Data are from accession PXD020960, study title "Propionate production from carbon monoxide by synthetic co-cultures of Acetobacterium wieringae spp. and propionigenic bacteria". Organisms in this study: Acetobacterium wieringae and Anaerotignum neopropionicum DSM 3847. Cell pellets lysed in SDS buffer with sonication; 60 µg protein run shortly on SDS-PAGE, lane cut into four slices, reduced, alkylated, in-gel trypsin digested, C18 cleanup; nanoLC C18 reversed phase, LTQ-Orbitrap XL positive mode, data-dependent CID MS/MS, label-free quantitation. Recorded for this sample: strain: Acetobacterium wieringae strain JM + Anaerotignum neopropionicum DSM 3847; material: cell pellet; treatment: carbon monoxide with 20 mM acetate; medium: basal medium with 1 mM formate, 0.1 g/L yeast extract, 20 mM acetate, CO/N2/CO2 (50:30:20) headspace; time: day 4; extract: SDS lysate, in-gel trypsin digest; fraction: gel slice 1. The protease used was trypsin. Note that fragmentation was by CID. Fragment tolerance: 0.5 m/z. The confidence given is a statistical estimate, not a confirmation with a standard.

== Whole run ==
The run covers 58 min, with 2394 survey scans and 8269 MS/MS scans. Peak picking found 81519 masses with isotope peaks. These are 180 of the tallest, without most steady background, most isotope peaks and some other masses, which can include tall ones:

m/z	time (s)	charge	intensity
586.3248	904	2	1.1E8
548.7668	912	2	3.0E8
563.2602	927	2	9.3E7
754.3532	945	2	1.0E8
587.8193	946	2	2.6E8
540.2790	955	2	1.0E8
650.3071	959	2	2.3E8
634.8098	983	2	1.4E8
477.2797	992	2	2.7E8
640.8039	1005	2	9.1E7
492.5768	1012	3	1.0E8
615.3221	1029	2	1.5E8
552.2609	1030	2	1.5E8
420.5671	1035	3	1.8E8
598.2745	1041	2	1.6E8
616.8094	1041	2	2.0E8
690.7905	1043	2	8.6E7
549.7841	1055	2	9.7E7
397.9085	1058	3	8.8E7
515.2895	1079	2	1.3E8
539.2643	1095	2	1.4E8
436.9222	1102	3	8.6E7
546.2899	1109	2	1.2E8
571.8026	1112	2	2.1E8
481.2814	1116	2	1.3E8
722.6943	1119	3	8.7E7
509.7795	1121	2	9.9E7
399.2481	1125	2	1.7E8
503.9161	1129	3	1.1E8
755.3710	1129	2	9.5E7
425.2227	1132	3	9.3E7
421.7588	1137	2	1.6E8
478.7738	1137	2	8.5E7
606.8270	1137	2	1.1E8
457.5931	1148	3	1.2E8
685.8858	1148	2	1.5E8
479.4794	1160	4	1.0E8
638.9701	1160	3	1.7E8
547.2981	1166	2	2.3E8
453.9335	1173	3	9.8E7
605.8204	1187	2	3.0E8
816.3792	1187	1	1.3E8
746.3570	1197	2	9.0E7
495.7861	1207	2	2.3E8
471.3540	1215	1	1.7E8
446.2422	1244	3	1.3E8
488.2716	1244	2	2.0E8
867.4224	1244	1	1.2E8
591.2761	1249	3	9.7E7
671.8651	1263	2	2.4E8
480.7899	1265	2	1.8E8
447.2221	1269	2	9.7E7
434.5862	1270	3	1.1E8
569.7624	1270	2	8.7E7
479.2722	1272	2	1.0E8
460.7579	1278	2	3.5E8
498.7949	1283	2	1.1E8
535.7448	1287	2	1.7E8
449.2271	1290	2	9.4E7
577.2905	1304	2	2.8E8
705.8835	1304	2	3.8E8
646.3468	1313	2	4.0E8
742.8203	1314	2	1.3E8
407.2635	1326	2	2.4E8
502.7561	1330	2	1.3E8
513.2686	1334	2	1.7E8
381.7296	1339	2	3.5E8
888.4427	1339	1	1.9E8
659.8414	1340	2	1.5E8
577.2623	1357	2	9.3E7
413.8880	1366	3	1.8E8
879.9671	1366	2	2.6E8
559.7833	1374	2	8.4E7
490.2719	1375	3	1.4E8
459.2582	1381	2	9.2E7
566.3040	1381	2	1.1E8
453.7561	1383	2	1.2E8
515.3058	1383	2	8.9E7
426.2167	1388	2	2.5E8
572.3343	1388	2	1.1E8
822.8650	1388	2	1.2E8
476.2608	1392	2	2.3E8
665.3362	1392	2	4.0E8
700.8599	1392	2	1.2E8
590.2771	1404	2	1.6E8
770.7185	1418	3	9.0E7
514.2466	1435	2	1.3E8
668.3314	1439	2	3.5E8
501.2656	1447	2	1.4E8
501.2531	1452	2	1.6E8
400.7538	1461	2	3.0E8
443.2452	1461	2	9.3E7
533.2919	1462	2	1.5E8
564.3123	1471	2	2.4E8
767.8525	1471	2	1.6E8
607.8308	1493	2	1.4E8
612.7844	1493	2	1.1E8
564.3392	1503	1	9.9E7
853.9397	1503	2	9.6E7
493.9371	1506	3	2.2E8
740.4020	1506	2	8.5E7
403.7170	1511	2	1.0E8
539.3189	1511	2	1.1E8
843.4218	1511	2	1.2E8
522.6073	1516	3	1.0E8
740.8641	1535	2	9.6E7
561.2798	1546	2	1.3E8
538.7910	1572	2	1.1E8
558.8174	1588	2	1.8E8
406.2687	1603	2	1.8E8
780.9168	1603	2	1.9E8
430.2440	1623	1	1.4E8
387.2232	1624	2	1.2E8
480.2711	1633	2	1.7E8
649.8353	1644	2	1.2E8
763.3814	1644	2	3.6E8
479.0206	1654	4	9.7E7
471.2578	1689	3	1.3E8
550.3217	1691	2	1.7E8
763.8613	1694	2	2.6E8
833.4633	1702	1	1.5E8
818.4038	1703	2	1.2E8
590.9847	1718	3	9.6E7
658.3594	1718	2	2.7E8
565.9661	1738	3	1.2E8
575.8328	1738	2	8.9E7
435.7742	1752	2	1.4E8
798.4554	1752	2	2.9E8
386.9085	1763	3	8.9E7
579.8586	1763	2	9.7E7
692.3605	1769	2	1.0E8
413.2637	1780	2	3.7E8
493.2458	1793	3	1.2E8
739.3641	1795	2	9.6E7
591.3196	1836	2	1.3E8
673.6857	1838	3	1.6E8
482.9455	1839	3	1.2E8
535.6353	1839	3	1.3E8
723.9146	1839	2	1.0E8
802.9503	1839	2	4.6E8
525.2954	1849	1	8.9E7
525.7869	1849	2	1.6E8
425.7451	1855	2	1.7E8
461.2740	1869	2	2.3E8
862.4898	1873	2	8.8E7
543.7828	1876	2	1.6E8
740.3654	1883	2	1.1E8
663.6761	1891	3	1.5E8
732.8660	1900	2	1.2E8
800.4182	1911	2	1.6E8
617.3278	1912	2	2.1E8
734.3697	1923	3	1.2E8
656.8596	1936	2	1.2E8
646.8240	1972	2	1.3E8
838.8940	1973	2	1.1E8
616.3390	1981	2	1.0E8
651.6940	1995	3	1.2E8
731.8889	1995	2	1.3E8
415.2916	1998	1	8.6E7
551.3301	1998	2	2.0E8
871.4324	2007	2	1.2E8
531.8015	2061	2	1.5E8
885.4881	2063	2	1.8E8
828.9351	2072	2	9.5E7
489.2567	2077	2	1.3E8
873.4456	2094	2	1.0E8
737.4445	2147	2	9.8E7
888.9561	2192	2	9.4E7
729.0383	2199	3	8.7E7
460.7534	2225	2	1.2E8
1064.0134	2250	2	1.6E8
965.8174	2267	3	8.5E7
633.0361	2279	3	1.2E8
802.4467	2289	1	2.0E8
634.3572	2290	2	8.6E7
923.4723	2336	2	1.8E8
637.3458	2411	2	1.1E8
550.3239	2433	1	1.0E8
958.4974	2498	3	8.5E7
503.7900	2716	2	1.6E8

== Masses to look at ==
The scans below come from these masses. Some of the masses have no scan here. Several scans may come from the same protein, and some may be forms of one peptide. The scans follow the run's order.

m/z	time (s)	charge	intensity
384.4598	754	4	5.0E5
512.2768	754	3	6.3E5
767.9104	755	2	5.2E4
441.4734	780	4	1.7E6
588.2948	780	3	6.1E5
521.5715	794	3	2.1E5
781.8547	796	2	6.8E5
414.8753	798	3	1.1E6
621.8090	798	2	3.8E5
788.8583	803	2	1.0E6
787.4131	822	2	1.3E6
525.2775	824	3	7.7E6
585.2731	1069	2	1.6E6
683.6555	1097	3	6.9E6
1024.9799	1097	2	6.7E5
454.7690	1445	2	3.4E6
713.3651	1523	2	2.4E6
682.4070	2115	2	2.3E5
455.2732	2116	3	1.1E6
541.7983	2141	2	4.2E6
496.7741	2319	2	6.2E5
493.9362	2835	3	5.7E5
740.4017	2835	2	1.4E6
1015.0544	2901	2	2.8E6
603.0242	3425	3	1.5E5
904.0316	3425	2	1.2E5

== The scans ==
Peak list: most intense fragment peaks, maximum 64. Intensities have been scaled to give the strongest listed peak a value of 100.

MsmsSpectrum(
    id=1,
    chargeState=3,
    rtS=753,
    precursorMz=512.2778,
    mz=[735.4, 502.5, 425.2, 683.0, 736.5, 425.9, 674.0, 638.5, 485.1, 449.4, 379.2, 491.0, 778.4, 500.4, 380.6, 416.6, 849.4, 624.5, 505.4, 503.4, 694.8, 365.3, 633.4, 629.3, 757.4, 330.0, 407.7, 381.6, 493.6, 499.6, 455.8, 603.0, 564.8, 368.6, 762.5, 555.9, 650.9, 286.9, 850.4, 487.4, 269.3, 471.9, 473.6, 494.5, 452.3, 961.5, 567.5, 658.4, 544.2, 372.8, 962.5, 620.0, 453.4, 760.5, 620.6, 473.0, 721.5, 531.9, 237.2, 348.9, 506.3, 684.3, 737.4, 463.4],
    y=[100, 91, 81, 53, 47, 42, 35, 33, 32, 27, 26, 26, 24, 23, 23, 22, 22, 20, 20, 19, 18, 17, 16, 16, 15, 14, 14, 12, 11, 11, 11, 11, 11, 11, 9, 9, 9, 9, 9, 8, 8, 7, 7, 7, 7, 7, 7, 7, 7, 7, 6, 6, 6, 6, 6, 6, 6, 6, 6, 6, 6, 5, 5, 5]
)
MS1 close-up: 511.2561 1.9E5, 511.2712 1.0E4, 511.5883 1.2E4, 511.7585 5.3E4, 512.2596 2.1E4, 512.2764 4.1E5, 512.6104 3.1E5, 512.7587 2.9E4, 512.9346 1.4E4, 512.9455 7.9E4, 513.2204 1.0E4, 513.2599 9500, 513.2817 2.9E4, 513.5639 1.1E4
Suggested sequence: GIVHHGGVGTM[Oxidation]AAAIK
Match confidence: 0.99
Runners-up: none close
Source protein: Glycosyltransferase family 1 protein (FXB42_16580, A0A5D0WH77)
Annotation:
237.2 → y5^2
721.5 → y7 +TM[Oxidation]
778.4 → y8 +G
564.8 → y12^2
633.4 → y13^2 +H
683.0 → y14^2 +V
455.8 → y14^3
493.6 → y15^3 +I
544.2 → b5
658.4 → b7 +GG
330.0 → b7^2
757.4 → b8 +V
407.7 → b9^2 +G
531.9 → b11^2 +TM[Oxidation]
567.5 → b12^2 +A
603.0 → b13^2 +A
638.5 → b14^2 +A
425.9 → b14^3
694.8 → b15^2 +I
624.5 → y13-18^2
449.4 → b10-18^2
629.3 → b14-18^2
379.2 → b8^2 or a4
487.4 → y11-18^2 or y15-18^3

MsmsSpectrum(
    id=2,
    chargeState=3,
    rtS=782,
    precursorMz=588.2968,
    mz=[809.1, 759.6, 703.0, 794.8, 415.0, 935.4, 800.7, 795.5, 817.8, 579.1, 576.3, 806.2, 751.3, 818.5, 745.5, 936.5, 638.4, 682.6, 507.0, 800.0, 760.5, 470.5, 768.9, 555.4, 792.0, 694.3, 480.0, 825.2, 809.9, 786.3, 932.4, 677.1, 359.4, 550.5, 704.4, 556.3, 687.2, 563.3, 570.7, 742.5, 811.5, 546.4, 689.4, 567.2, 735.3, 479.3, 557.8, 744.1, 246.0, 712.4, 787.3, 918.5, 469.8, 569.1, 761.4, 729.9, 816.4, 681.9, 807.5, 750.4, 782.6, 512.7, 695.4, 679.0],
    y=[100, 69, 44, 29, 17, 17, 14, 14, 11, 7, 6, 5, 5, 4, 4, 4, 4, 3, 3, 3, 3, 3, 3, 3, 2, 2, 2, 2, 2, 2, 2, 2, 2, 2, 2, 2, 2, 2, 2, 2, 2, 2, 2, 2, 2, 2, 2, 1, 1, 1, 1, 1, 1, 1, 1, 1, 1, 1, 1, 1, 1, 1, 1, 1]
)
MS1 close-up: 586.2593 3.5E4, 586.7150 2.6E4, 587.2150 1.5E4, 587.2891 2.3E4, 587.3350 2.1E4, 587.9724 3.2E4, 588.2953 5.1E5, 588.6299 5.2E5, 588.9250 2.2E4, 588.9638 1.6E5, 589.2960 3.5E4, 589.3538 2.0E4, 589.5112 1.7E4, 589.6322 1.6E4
Suggested sequence: YNRENEESRPELVK
Match confidence: 0.99
Runners-up: none close
Source protein: Corrinoid adenosyltransferase (FXB42_08285, A0A5D0WNT5)
Annotation:
359.4 → y3 +LVK
415.0 → y7^2
800.7 → y13^2
806.2 → b6
935.4 → b7 +E
638.4 → b10^2 +SRP
703.0 → b11^2 +E
759.6 → b12^2 +L
809.1 → b13^2 +V
936.5 → b7 M+1

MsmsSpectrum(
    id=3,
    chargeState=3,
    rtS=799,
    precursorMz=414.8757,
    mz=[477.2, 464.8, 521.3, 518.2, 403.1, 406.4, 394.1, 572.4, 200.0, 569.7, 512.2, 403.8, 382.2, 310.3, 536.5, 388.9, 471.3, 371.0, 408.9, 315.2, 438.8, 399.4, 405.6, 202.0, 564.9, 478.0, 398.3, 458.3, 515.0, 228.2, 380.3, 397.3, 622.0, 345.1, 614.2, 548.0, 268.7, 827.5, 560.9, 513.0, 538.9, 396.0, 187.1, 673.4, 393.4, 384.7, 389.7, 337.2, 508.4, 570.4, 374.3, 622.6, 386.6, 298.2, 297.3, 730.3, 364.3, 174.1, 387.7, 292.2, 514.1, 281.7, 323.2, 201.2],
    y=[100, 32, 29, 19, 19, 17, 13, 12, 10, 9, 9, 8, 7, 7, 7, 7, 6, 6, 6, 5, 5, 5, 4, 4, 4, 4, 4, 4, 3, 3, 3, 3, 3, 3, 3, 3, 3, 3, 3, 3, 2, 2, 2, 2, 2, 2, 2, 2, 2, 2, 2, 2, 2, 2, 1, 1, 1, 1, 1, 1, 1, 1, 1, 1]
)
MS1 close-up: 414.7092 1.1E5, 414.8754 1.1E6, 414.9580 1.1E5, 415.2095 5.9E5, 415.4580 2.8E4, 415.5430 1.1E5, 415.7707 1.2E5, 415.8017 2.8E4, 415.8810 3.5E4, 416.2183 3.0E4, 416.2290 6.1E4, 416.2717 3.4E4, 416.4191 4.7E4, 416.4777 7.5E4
Suggested sequence: NSLTPGHPEYK
Match confidence: 0.99
Runners-up: none close
Source protein: Transketolase (tkt, A0A136WCQ8, Anaerotignum neopropionicum)
Annotation:
310.3 → y2 +YK
536.5 → y4 +PE
673.4 → y5 +H
827.5 → y7 +PG
464.8 → y8^2 +T
521.3 → y9^2 +L
564.9 → y10^2 +S
202.0 → b2 +NS
315.2 → b3 +L
403.1 → b8^2
518.2 → y4-18
512.2 → y9-18^2
398.3 → b4-18
394.1 → b8-18^2 or b8-17^2

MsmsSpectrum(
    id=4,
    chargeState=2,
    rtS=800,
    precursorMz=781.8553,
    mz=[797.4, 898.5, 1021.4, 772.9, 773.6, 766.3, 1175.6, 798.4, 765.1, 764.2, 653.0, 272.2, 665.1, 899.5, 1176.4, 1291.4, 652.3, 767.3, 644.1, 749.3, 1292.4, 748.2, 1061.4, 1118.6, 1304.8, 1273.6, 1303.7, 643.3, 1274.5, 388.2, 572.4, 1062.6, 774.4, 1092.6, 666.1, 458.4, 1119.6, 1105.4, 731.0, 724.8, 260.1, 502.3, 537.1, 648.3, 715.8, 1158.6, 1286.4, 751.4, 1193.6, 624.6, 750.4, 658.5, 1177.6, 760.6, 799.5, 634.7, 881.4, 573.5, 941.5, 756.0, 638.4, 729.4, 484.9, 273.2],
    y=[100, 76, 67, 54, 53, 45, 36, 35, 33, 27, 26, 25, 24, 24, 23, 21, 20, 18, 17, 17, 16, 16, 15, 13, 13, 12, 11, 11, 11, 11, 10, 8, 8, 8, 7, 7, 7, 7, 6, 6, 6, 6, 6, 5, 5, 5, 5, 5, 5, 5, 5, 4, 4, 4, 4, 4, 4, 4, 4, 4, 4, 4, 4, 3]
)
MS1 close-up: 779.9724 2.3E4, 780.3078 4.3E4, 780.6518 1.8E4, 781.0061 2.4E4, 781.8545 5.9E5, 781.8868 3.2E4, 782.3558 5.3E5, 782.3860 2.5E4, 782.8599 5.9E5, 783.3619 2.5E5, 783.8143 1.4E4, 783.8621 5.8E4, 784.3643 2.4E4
Suggested sequence: C[Carbamidomethyl]VQGGYTPQNGEPR
Match confidence: 0.99
Runners-up: none close
Source protein: Methionine gamma-lyase (mdeA_1, A0A136WFP8, Anaerotignum neopropionicum)
Annotation:
272.2 → y2 +PR
458.4 → y4 +GE
572.4 → y5 +N
797.4 → y7 +PQ
898.5 → y8 +T
1061.4 → y9 +Y
1118.6 → y10 +G
1175.6 → y11 +G
1303.7 → y12 +Q
652.3 → y12^2
260.1 → b2 +C[Carbamidomethyl]V
388.2 → b3 +Q
502.3 → b5 +GG
766.3 → b7 +YT
1105.4 → b10 +PQN
881.4 → y8-17
1158.6 → y11-17
643.3 → y12-18^2
648.3 → b6-17
749.3 → b7-17
1273.6 → b12-18
772.9 → p-18^2
573.5 → y5 M+1
750.4 → b7-17 M+1
767.3 → b7 M+1
798.4 → y7 M+1
899.5 → y8 M+1
1062.6 → y9 M+1
1119.6 → y10 M+1
1176.4 → y11 M+1

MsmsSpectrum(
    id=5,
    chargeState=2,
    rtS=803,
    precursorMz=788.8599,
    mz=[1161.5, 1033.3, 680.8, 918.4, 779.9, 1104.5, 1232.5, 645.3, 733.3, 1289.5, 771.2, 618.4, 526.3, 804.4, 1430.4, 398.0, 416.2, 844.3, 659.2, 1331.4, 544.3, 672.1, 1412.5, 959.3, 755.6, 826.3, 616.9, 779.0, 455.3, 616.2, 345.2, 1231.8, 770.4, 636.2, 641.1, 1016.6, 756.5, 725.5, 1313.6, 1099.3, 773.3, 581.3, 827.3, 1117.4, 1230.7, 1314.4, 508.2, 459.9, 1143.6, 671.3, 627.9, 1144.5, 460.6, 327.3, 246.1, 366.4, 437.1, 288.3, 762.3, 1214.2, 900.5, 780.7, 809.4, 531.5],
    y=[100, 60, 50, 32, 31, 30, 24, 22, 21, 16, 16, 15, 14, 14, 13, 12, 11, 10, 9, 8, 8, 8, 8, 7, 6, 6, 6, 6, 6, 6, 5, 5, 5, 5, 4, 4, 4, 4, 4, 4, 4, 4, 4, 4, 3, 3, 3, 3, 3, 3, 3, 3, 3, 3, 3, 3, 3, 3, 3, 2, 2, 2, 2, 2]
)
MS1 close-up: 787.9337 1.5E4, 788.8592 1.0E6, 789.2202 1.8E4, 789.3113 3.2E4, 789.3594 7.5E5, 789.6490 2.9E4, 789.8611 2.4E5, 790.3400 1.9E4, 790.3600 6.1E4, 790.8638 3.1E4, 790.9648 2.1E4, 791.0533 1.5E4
Suggested sequence: TDAGAGADNADSADVVK
Match confidence: 0.99
Runners-up: none close
Source protein: Multiple sugar-binding periplasmic receptor ChvE (chvE, A0A136WEP9, Anaerotignum neopropionicum)
Annotation:
246.1 → y2 +VK
618.4 → y6
733.3 → y7 +D
804.4 → y8 +A
918.4 → y9 +N
1033.3 → y10 +D
1104.5 → y11 +A
1161.5 → y12 +G
581.3 → y12^2
1232.5 → y13 +A
1289.5 → y14 +G
645.3 → y14^2
680.8 → y15^2 +A
416.2 → b5
544.3 → b7 +GA
659.2 → b8 +D
773.3 → b9 +N
844.3 → b10 +A
959.3 → b11 +D
1117.4 → b13 +SA
1331.4 → b15 +DV
1430.4 → b16 +V
900.5 → y9-18
1143.6 → y12-18
398.0 → b5-18
455.3 → b6-18
526.3 → b7-18
641.1 → b8-18
826.3 → b10-18
1099.3 → b13-18
1412.5 → b16-18
779.9 → p-18^2

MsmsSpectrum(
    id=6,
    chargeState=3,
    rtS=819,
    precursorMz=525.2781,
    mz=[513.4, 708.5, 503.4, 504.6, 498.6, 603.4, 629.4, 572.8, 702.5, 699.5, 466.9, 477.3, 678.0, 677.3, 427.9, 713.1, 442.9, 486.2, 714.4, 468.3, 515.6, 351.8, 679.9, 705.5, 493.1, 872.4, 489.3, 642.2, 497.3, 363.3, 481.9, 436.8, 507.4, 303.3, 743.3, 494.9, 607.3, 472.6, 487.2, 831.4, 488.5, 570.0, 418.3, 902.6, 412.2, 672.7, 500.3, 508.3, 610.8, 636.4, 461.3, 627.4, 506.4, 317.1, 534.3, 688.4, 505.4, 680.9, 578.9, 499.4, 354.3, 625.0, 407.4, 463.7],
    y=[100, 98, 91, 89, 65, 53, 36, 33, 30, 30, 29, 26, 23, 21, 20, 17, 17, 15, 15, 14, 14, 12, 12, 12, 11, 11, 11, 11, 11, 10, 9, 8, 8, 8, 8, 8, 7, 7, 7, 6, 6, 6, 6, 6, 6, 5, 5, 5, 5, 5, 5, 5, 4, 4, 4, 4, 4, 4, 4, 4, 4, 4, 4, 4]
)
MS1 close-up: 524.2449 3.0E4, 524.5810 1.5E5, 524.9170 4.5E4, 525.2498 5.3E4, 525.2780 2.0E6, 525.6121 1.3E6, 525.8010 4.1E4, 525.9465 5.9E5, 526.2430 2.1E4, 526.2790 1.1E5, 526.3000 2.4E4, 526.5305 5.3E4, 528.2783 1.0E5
Suggested sequence: GTGTINKAEVNADGVK
Match confidence: 0.99
Runners-up: none close
Source protein: Clostridial hydrophobic W (FXB42_00070, A0A5D0WVC5)
Annotation:
303.3 → y3 +GVK
418.3 → y4 +D
489.3 → y5 +A
603.4 → y6 +N
702.5 → y7 +V
351.8 → y7^2
831.4 → y8 +E
902.6 → y9 +A
515.6 → y10^2 +K
572.8 → y11^2 +N
629.4 → y12^2 +I
679.9 → y13^2 +T
708.5 → y14^2 +G
317.1 → b4
743.3 → b8
872.4 → b9 +E
436.8 → b9^2
486.2 → b10^2 +V
578.9 → b12^2 +NA
636.4 → b13^2 +D
714.4 → b15^2 +GV
442.9 → y9-18^2
699.5 → y14-18^2
412.2 → b5-18
363.3 → b8-18^2
427.9 → b9-18^2
477.3 → b10-18^2
705.5 → b15-18^2

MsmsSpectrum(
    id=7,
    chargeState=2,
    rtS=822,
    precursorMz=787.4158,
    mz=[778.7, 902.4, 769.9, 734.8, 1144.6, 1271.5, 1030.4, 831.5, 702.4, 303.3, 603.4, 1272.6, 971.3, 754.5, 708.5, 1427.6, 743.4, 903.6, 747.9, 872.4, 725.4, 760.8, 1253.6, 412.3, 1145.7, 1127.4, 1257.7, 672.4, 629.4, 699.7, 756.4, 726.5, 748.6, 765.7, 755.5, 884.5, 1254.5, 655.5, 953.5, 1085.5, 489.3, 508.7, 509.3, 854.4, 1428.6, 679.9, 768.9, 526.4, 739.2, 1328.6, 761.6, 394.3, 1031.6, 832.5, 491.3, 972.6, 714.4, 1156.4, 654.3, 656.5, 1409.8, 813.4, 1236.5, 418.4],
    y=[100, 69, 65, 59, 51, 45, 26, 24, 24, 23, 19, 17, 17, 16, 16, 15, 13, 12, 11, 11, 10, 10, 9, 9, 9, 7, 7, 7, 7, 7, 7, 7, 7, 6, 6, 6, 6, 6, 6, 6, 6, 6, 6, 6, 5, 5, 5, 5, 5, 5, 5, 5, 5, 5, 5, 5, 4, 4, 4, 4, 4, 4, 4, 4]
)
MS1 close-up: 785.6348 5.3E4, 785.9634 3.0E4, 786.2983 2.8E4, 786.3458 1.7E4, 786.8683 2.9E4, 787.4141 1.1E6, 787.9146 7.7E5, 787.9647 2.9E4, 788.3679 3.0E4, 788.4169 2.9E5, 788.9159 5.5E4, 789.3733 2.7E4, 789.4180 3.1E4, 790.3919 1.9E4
Same neutral mass as scan 6, at another charge and at about the same time. The peaks in common include scan 6's y5, y6, y7, y8, y9, y12^2, y13^2 and y14^2.
Suggested sequence: GTGTINKAEVNADGVK
Match confidence: 0.99
Runners-up: none close
Source protein: Clostridial hydrophobic W (FXB42_00070, A0A5D0WVC5)
Annotation:
303.3 → y3 +GVK
418.4 → y4 +D
489.3 → y5 +A
603.4 → y6 +N
702.4 → y7 +V
831.5 → y8 +E
902.4 → y9 +A
1030.4 → y10 +K
1144.6 → y11 +N
1257.7 → y12 +I
629.4 → y12^2
679.9 → y13^2 +T
708.5 → y14^2 +G
672.4 → b7
743.4 → b8 +A
872.4 → b9 +E
971.3 → b10 +V
1085.5 → b11 +N
1156.4 → b12 +A
1271.5 → b13 +D
1328.6 → b14 +G
1427.6 → b15 +V
813.4 → y8-18
884.5 → y9-18
412.3 → b5-18
526.4 → b6-18
654.3 → b7-18
725.4 → b8-18
854.4 → b9-18
953.5 → b10-18
1253.6 → b13-18
1409.8 → b15-18
778.7 → p-18^2
832.5 → y8 M+1
1031.6 → y10 M+1
1145.7 → y11 M+1
1272.6 → b13 M+1
1428.6 → b15 M+1

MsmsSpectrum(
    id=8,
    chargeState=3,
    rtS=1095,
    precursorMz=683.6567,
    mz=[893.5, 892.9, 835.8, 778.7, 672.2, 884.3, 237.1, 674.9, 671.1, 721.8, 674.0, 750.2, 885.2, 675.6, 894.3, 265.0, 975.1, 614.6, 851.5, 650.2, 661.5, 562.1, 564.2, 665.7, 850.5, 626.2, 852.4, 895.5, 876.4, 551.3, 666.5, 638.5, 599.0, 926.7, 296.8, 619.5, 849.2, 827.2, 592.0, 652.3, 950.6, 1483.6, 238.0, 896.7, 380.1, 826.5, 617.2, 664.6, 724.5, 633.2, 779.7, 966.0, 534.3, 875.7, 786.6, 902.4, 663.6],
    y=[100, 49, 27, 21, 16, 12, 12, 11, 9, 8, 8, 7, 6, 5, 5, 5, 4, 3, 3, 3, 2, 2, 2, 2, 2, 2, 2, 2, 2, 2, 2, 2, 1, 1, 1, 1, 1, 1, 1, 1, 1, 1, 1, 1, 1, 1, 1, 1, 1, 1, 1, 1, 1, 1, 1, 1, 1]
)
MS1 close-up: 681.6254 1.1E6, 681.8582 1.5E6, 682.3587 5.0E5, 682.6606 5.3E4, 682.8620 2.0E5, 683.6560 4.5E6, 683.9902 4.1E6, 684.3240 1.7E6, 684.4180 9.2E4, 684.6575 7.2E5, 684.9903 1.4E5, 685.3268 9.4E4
Suggested sequence: TYDNGGTITYNSGLSSDRK
Match confidence: 0.99
Runners-up: none close
Source protein: Clostridial hydrophobic W (FXB42_00070, A0A5D0WVC5)
Annotation:
564.2 → y10^2
614.6 → y11^2 +T
671.1 → y12^2 +I
721.8 → y13^2 +T
750.2 → y14^2 +G
778.7 → y15^2 +G
835.8 → y16^2 +N
892.9 → y17^2 +D
650.2 → y18^3 +Y
265.0 → b2 +TY
237.1 → a2
884.3 → y17-18^2 or y17-17^2

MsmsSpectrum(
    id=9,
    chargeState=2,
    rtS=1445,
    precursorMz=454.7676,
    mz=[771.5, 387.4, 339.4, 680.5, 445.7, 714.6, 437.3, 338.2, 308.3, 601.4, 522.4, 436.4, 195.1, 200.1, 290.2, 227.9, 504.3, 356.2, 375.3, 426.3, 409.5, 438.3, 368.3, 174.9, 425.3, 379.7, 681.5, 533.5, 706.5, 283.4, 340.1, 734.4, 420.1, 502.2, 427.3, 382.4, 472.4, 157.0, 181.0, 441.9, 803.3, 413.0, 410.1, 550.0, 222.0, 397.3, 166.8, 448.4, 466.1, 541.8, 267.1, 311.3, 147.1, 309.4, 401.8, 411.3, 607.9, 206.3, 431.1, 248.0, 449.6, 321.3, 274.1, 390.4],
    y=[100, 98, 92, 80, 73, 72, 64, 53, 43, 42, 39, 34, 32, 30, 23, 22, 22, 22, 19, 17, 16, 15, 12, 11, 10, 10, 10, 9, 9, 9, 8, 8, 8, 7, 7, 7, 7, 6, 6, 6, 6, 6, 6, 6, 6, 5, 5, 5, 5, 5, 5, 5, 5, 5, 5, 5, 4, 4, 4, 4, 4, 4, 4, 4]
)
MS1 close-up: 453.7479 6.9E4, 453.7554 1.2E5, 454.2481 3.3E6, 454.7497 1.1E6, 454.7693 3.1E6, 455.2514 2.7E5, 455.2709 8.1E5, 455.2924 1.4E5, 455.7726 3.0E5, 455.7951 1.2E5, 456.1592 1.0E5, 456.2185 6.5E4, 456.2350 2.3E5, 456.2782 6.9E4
Suggested sequence: HGIVDLVR
Match confidence: 0.99
Runners-up: none close
Source protein: GTP 3',8-cyclase (moaA, A0ABY6HB70)
Annotation:
274.1 → y2 +VR
387.4 → y3 +L
502.2 → y4 +D
601.4 → y5 +V
714.6 → y6 +I
771.5 → y7 +G
195.1 → b2 +HG
308.3 → b3 +I
522.4 → b5 +VD
734.4 → b7 +LV
290.2 → b3-18
504.3 → b5-18
706.5 → a7
445.7 → p-18^2

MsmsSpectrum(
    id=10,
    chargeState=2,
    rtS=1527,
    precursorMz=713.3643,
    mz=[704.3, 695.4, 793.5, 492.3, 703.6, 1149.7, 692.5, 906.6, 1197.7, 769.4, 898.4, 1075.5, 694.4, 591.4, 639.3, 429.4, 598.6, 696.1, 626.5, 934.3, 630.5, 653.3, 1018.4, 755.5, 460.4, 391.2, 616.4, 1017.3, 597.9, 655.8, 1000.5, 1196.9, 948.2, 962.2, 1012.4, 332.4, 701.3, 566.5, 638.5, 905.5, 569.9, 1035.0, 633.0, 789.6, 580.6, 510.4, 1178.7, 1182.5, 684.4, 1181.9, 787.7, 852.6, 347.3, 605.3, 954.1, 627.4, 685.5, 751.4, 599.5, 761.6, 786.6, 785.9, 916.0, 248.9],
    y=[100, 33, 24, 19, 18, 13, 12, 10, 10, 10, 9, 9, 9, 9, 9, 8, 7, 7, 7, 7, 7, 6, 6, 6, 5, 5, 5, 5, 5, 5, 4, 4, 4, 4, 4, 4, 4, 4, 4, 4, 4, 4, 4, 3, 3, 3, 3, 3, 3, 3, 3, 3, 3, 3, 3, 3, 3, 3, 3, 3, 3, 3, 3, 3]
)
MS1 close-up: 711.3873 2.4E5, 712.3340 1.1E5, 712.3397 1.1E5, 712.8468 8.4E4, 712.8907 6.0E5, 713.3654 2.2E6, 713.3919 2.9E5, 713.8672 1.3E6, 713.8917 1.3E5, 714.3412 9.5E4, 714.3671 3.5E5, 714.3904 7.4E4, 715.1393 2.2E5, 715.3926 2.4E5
Suggested sequence: YINELTTVTSER
Match confidence: 0.99
Runners-up: none close
Source protein: SpoIIE family protein phosphatase (FXB42_15310, A0A5D0WHH2)
Annotation:
492.3 → y4
591.4 → y5 +V
692.5 → y6 +T
793.5 → y7 +T
906.6 → y8 +L
1149.7 → y10 +NE
616.4 → b5-17
704.3 → p-18^2

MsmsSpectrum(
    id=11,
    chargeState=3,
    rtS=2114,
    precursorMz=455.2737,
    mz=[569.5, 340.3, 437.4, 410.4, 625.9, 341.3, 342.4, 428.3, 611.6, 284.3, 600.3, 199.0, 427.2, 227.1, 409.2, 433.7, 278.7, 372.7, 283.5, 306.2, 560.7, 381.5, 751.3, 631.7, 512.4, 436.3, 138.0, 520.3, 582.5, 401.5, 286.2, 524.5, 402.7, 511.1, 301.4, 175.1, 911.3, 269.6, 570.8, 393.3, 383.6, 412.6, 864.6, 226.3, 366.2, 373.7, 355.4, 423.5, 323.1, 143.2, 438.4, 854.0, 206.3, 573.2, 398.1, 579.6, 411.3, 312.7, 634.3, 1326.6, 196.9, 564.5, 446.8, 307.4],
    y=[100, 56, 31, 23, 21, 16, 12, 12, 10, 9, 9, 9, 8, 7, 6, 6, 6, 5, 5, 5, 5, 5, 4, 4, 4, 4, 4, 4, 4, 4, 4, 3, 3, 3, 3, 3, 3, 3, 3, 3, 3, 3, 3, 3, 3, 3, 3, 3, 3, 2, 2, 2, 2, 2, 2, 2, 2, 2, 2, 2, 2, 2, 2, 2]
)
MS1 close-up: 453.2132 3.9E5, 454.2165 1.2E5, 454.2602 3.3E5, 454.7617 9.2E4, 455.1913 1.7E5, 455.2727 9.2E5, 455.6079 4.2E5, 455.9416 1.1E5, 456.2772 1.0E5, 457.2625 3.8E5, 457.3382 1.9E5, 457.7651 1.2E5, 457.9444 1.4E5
Suggested sequence: LLNLGLESIHVR
Match confidence: 0.99
Runners-up: none close
Source protein: Methionine gamma-lyase (mdeA_1, A0A136WFP8, Anaerotignum neopropionicum)
Annotation:
175.1 → y1 +R
206.3 → y3^2 +HV
524.5 → y4 +I
611.6 → y5 +S
306.2 → y5^2
427.2 → y7^2 +LE
512.4 → y9^2 +LG
569.5 → y10^2 +N
625.9 → y11^2 +L
227.1 → b2 +LL
312.7 → b6^2
393.3 → y3-18
323.1 → b3-18
436.3 → b4-18
437.4 → b4-17
438.4 → b4-17 M+1

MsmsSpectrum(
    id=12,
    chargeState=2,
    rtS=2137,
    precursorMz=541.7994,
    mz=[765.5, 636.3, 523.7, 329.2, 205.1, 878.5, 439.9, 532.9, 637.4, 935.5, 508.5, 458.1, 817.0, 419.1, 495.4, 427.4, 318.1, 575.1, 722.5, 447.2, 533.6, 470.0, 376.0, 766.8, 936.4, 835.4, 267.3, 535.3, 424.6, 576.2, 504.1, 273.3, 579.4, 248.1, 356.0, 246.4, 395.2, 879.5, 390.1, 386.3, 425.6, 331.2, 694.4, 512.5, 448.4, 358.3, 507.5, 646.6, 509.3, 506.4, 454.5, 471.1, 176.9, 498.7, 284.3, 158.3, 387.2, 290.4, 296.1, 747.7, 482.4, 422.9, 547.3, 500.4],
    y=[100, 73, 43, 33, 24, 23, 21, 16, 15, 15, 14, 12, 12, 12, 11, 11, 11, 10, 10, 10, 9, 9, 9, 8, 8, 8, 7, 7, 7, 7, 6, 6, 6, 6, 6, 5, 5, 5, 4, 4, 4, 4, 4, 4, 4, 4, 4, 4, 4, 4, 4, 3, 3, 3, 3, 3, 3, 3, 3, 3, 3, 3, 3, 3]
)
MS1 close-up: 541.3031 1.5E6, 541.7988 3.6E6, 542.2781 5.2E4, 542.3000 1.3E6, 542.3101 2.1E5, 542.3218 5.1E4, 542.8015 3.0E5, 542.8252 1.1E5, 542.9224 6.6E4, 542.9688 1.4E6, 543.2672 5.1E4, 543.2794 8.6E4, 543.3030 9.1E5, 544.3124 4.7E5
Suggested sequence: FGLEGAFITK
Match confidence: 0.99
Runners-up: none close
Source protein: Methionine gamma-lyase (mdeA_1, A0A136WFP8, Anaerotignum neopropionicum)
Annotation:
248.1 → y2 +TK
508.5 → y4 +FI
579.4 → y5 +A
636.3 → y6 +G
765.5 → y7 +E
878.5 → y8 +L
439.9 → y8^2
935.5 → y9 +G
205.1 → b2 +FG
318.1 → b3 +L
447.2 → b4 +E
722.5 → b7 +GAF
835.4 → b8 +I
532.9 → p-18^2
509.3 → y4 M+1
637.4 → y6 M+1
879.5 → y8 M+1

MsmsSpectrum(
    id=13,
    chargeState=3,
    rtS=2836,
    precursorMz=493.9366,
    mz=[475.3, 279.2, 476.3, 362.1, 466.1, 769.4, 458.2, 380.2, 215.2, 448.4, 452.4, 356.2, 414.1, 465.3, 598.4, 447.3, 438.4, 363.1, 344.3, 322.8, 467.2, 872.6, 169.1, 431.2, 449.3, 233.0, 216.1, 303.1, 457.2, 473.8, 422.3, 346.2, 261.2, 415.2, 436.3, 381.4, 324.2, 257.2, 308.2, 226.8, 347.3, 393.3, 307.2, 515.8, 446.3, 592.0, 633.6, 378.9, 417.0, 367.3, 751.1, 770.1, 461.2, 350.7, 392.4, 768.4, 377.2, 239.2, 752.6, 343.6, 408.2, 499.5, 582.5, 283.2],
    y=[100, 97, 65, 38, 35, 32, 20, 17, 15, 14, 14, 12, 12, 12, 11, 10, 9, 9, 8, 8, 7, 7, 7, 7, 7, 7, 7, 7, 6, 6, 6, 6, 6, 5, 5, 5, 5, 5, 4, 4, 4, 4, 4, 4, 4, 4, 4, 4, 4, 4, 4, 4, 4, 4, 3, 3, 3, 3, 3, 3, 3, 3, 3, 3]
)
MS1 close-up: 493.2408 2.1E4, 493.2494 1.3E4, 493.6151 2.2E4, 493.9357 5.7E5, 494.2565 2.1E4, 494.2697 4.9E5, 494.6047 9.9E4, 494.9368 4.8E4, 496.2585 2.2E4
Suggested sequence: IGAENIIGFLNYR
Match confidence: 0.90
Runners-up: none close
Source protein: AAA family ATPase (FXB42_03320, A0A5D0WV11)
Annotation:
452.4 → y3 +NYR
769.4 → y6 +GFL
598.4 → b6
356.2 → b7^2 +I
768.4 → b8 +G
458.2 → b9^2 +F

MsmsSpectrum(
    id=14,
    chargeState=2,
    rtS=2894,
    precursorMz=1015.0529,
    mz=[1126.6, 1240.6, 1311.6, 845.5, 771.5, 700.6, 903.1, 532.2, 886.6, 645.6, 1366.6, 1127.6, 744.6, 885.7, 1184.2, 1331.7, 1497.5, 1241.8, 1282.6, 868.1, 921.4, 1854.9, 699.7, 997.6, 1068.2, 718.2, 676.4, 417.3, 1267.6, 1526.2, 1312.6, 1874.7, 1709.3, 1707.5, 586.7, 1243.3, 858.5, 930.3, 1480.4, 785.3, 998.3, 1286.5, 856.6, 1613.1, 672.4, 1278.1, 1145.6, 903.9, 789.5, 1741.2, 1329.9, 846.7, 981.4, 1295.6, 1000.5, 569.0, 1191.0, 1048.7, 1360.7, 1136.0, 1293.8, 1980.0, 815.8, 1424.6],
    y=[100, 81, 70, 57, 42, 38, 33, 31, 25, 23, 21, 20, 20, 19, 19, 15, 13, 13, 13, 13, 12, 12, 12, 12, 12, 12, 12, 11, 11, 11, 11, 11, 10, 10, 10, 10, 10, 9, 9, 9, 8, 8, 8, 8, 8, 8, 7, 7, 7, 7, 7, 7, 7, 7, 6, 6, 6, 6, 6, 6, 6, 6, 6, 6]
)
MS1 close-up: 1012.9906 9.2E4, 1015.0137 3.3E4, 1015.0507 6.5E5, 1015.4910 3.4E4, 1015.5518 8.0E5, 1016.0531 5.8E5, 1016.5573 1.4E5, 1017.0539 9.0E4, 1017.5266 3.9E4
Suggested sequence: AVFGETIANPALTVLDIER
Match confidence: 0.99
Runners-up: none close
Source protein: Methionine gamma-lyase (mdeA_1, A0A136WFP8, Anaerotignum neopropionicum)
Annotation:
417.3 → y3 +IER
532.2 → y4 +D
645.6 → y5 +L
744.6 → y6 +V
845.5 → y7 +T
1126.6 → y10 +PAL
1240.6 → y11 +N
1311.6 → y12 +A
1424.6 → y13 +I
856.6 → y16^2 +GET
930.3 → y17^2 +F
718.2 → b7
789.5 → b8 +A
1000.5 → b10 +NP
1854.9 → b18
1293.8 → y12-18
700.6 → b7-18
771.5 → b8-18
1267.6 → b13-18
1366.6 → b14-18
1127.6 → y10 M+1
1241.8 → y11 M+1
1312.6 → y12 M+1

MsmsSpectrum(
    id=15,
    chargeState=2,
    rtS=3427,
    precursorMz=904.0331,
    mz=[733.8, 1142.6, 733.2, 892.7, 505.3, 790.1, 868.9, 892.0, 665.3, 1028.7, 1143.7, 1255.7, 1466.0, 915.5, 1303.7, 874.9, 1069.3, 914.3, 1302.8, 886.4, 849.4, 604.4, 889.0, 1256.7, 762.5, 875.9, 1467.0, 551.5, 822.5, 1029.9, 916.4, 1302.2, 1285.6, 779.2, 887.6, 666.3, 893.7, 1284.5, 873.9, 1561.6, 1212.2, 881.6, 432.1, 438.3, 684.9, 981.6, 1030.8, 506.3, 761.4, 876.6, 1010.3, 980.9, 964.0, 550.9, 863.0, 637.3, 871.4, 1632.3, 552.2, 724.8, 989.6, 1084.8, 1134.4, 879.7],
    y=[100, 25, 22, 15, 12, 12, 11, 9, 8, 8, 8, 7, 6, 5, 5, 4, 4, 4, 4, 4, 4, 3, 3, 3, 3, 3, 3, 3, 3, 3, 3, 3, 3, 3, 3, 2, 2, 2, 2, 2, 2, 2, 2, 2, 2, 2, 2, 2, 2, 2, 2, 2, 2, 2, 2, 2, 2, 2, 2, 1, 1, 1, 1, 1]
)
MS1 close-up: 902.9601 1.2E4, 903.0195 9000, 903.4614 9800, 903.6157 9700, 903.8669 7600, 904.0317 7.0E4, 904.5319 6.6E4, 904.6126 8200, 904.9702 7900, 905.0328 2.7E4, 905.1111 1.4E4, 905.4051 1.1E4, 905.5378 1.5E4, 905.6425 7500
Suggested sequence: DLLPLINLPTLVC[Carbamidomethyl]VAR
Match confidence: 0.99
Runners-up: none close
Source protein: AB hydrolase superfamily protein YdjP (ydjP, A0A1F2PCB4)
Annotation:
505.3 → y4
604.4 → y5 +V
915.5 → y8 +PTL
1028.7 → y9 +L
1142.6 → y10 +N
1255.7 → y11 +I
1466.0 → y13 +PL
733.8 → y13^2
790.1 → y14^2 +L
665.3 → b6
892.7 → b8 +NL
1302.8 → b12
762.5 → b7-17
506.3 → y4 M+1
666.3 → b6 M+1
893.7 → b8 M+1
916.4 → y8 M+1
1143.7 → y10 M+1
1256.7 → y11 M+1
1467.0 → y13 M+1

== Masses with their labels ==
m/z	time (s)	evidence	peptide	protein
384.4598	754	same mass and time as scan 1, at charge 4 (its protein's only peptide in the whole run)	GIVHHGGVGTM[Oxidation]AAAIK	Glycosyltransferase family 1 protein (A0A5D0WH77) (rests on one peptide)
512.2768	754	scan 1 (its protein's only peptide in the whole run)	GIVHHGGVGTM[Oxidation]AAAIK	Glycosyltransferase family 1 protein (A0A5D0WH77) (rests on one peptide)
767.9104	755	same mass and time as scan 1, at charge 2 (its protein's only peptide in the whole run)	GIVHHGGVGTM[Oxidation]AAAIK	Glycosyltransferase family 1 protein (A0A5D0WH77) (rests on one peptide)
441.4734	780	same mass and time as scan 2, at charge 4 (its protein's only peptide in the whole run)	YNRENEESRPELVK	Corrinoid adenosyltransferase (A0A5D0WNT5) (rests on one peptide)
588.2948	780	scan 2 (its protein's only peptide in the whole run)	YNRENEESRPELVK	Corrinoid adenosyltransferase (A0A5D0WNT5) (rests on one peptide)
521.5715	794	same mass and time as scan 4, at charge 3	C[Carbamidomethyl]VQGGYTPQNGEPR	Methionine gamma-lyase (A0A136WFP8)
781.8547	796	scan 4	C[Carbamidomethyl]VQGGYTPQNGEPR	Methionine gamma-lyase (A0A136WFP8)
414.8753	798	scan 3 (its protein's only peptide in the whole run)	NSLTPGHPEYK	tkt (rests on one peptide)
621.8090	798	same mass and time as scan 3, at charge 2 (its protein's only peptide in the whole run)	NSLTPGHPEYK	tkt (rests on one peptide)
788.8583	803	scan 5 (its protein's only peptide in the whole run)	TDAGAGADNADSADVVK	chvE (rests on one peptide)
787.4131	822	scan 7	GTGTINKAEVNADGVK	Clostridial hydrophobic W (A0A5D0WVC5)
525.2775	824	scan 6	GTGTINKAEVNADGVK	Clostridial hydrophobic W (A0A5D0WVC5)
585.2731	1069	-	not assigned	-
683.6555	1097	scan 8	TYDNGGTITYNSGLSSDRK	Clostridial hydrophobic W (A0A5D0WVC5)
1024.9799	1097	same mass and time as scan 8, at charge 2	TYDNGGTITYNSGLSSDRK	Clostridial hydrophobic W (A0A5D0WVC5)
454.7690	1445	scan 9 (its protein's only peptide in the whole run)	HGIVDLVR	moaA (rests on one peptide)
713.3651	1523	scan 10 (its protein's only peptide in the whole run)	YINELTTVTSER	SpoIIE family protein phosphatase (A0A5D0WHH2) (rests on one peptide)
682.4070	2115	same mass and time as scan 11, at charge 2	LLNLGLESIHVR	Methionine gamma-lyase (A0A136WFP8)
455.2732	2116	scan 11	LLNLGLESIHVR	Methionine gamma-lyase (A0A136WFP8)
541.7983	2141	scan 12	FGLEGAFITK	Methionine gamma-lyase (A0A136WFP8)
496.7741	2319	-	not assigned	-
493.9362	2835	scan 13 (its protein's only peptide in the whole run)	IGAENIIGFLNYR	AAA family ATPase (A0A5D0WV11) (rests on one peptide)
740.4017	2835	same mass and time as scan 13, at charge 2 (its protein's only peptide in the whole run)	IGAENIIGFLNYR	AAA family ATPase (A0A5D0WV11) (rests on one peptide)
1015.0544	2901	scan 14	AVFGETIANPALTVLDIER	Methionine gamma-lyase (A0A136WFP8)
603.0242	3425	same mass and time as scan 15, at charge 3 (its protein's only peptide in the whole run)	DLLPLINLPTLVC[Carbamidomethyl]VAR	ydjP (rests on one peptide)
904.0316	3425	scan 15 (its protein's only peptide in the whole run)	DLLPLINLPTLVC[Carbamidomethyl]VAR	ydjP (rests on one peptide)

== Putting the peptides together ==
- Scans 4, 11, 12 and 14: 4 peptides of Methionine gamma-lyase (mdeA_1, A0A136WFP8, Anaerotignum neopropionicum). These scans cover residues 11-24, 150-168, 255-264 and 284-295 of its 428 residues.
- Scans 6, 7 and 8: 2 peptides of Clostridial hydrophobic W (FXB42_00070, A0A5D0WVC5). These scans cover residues 366-381 and 458-476 of its 621 residues.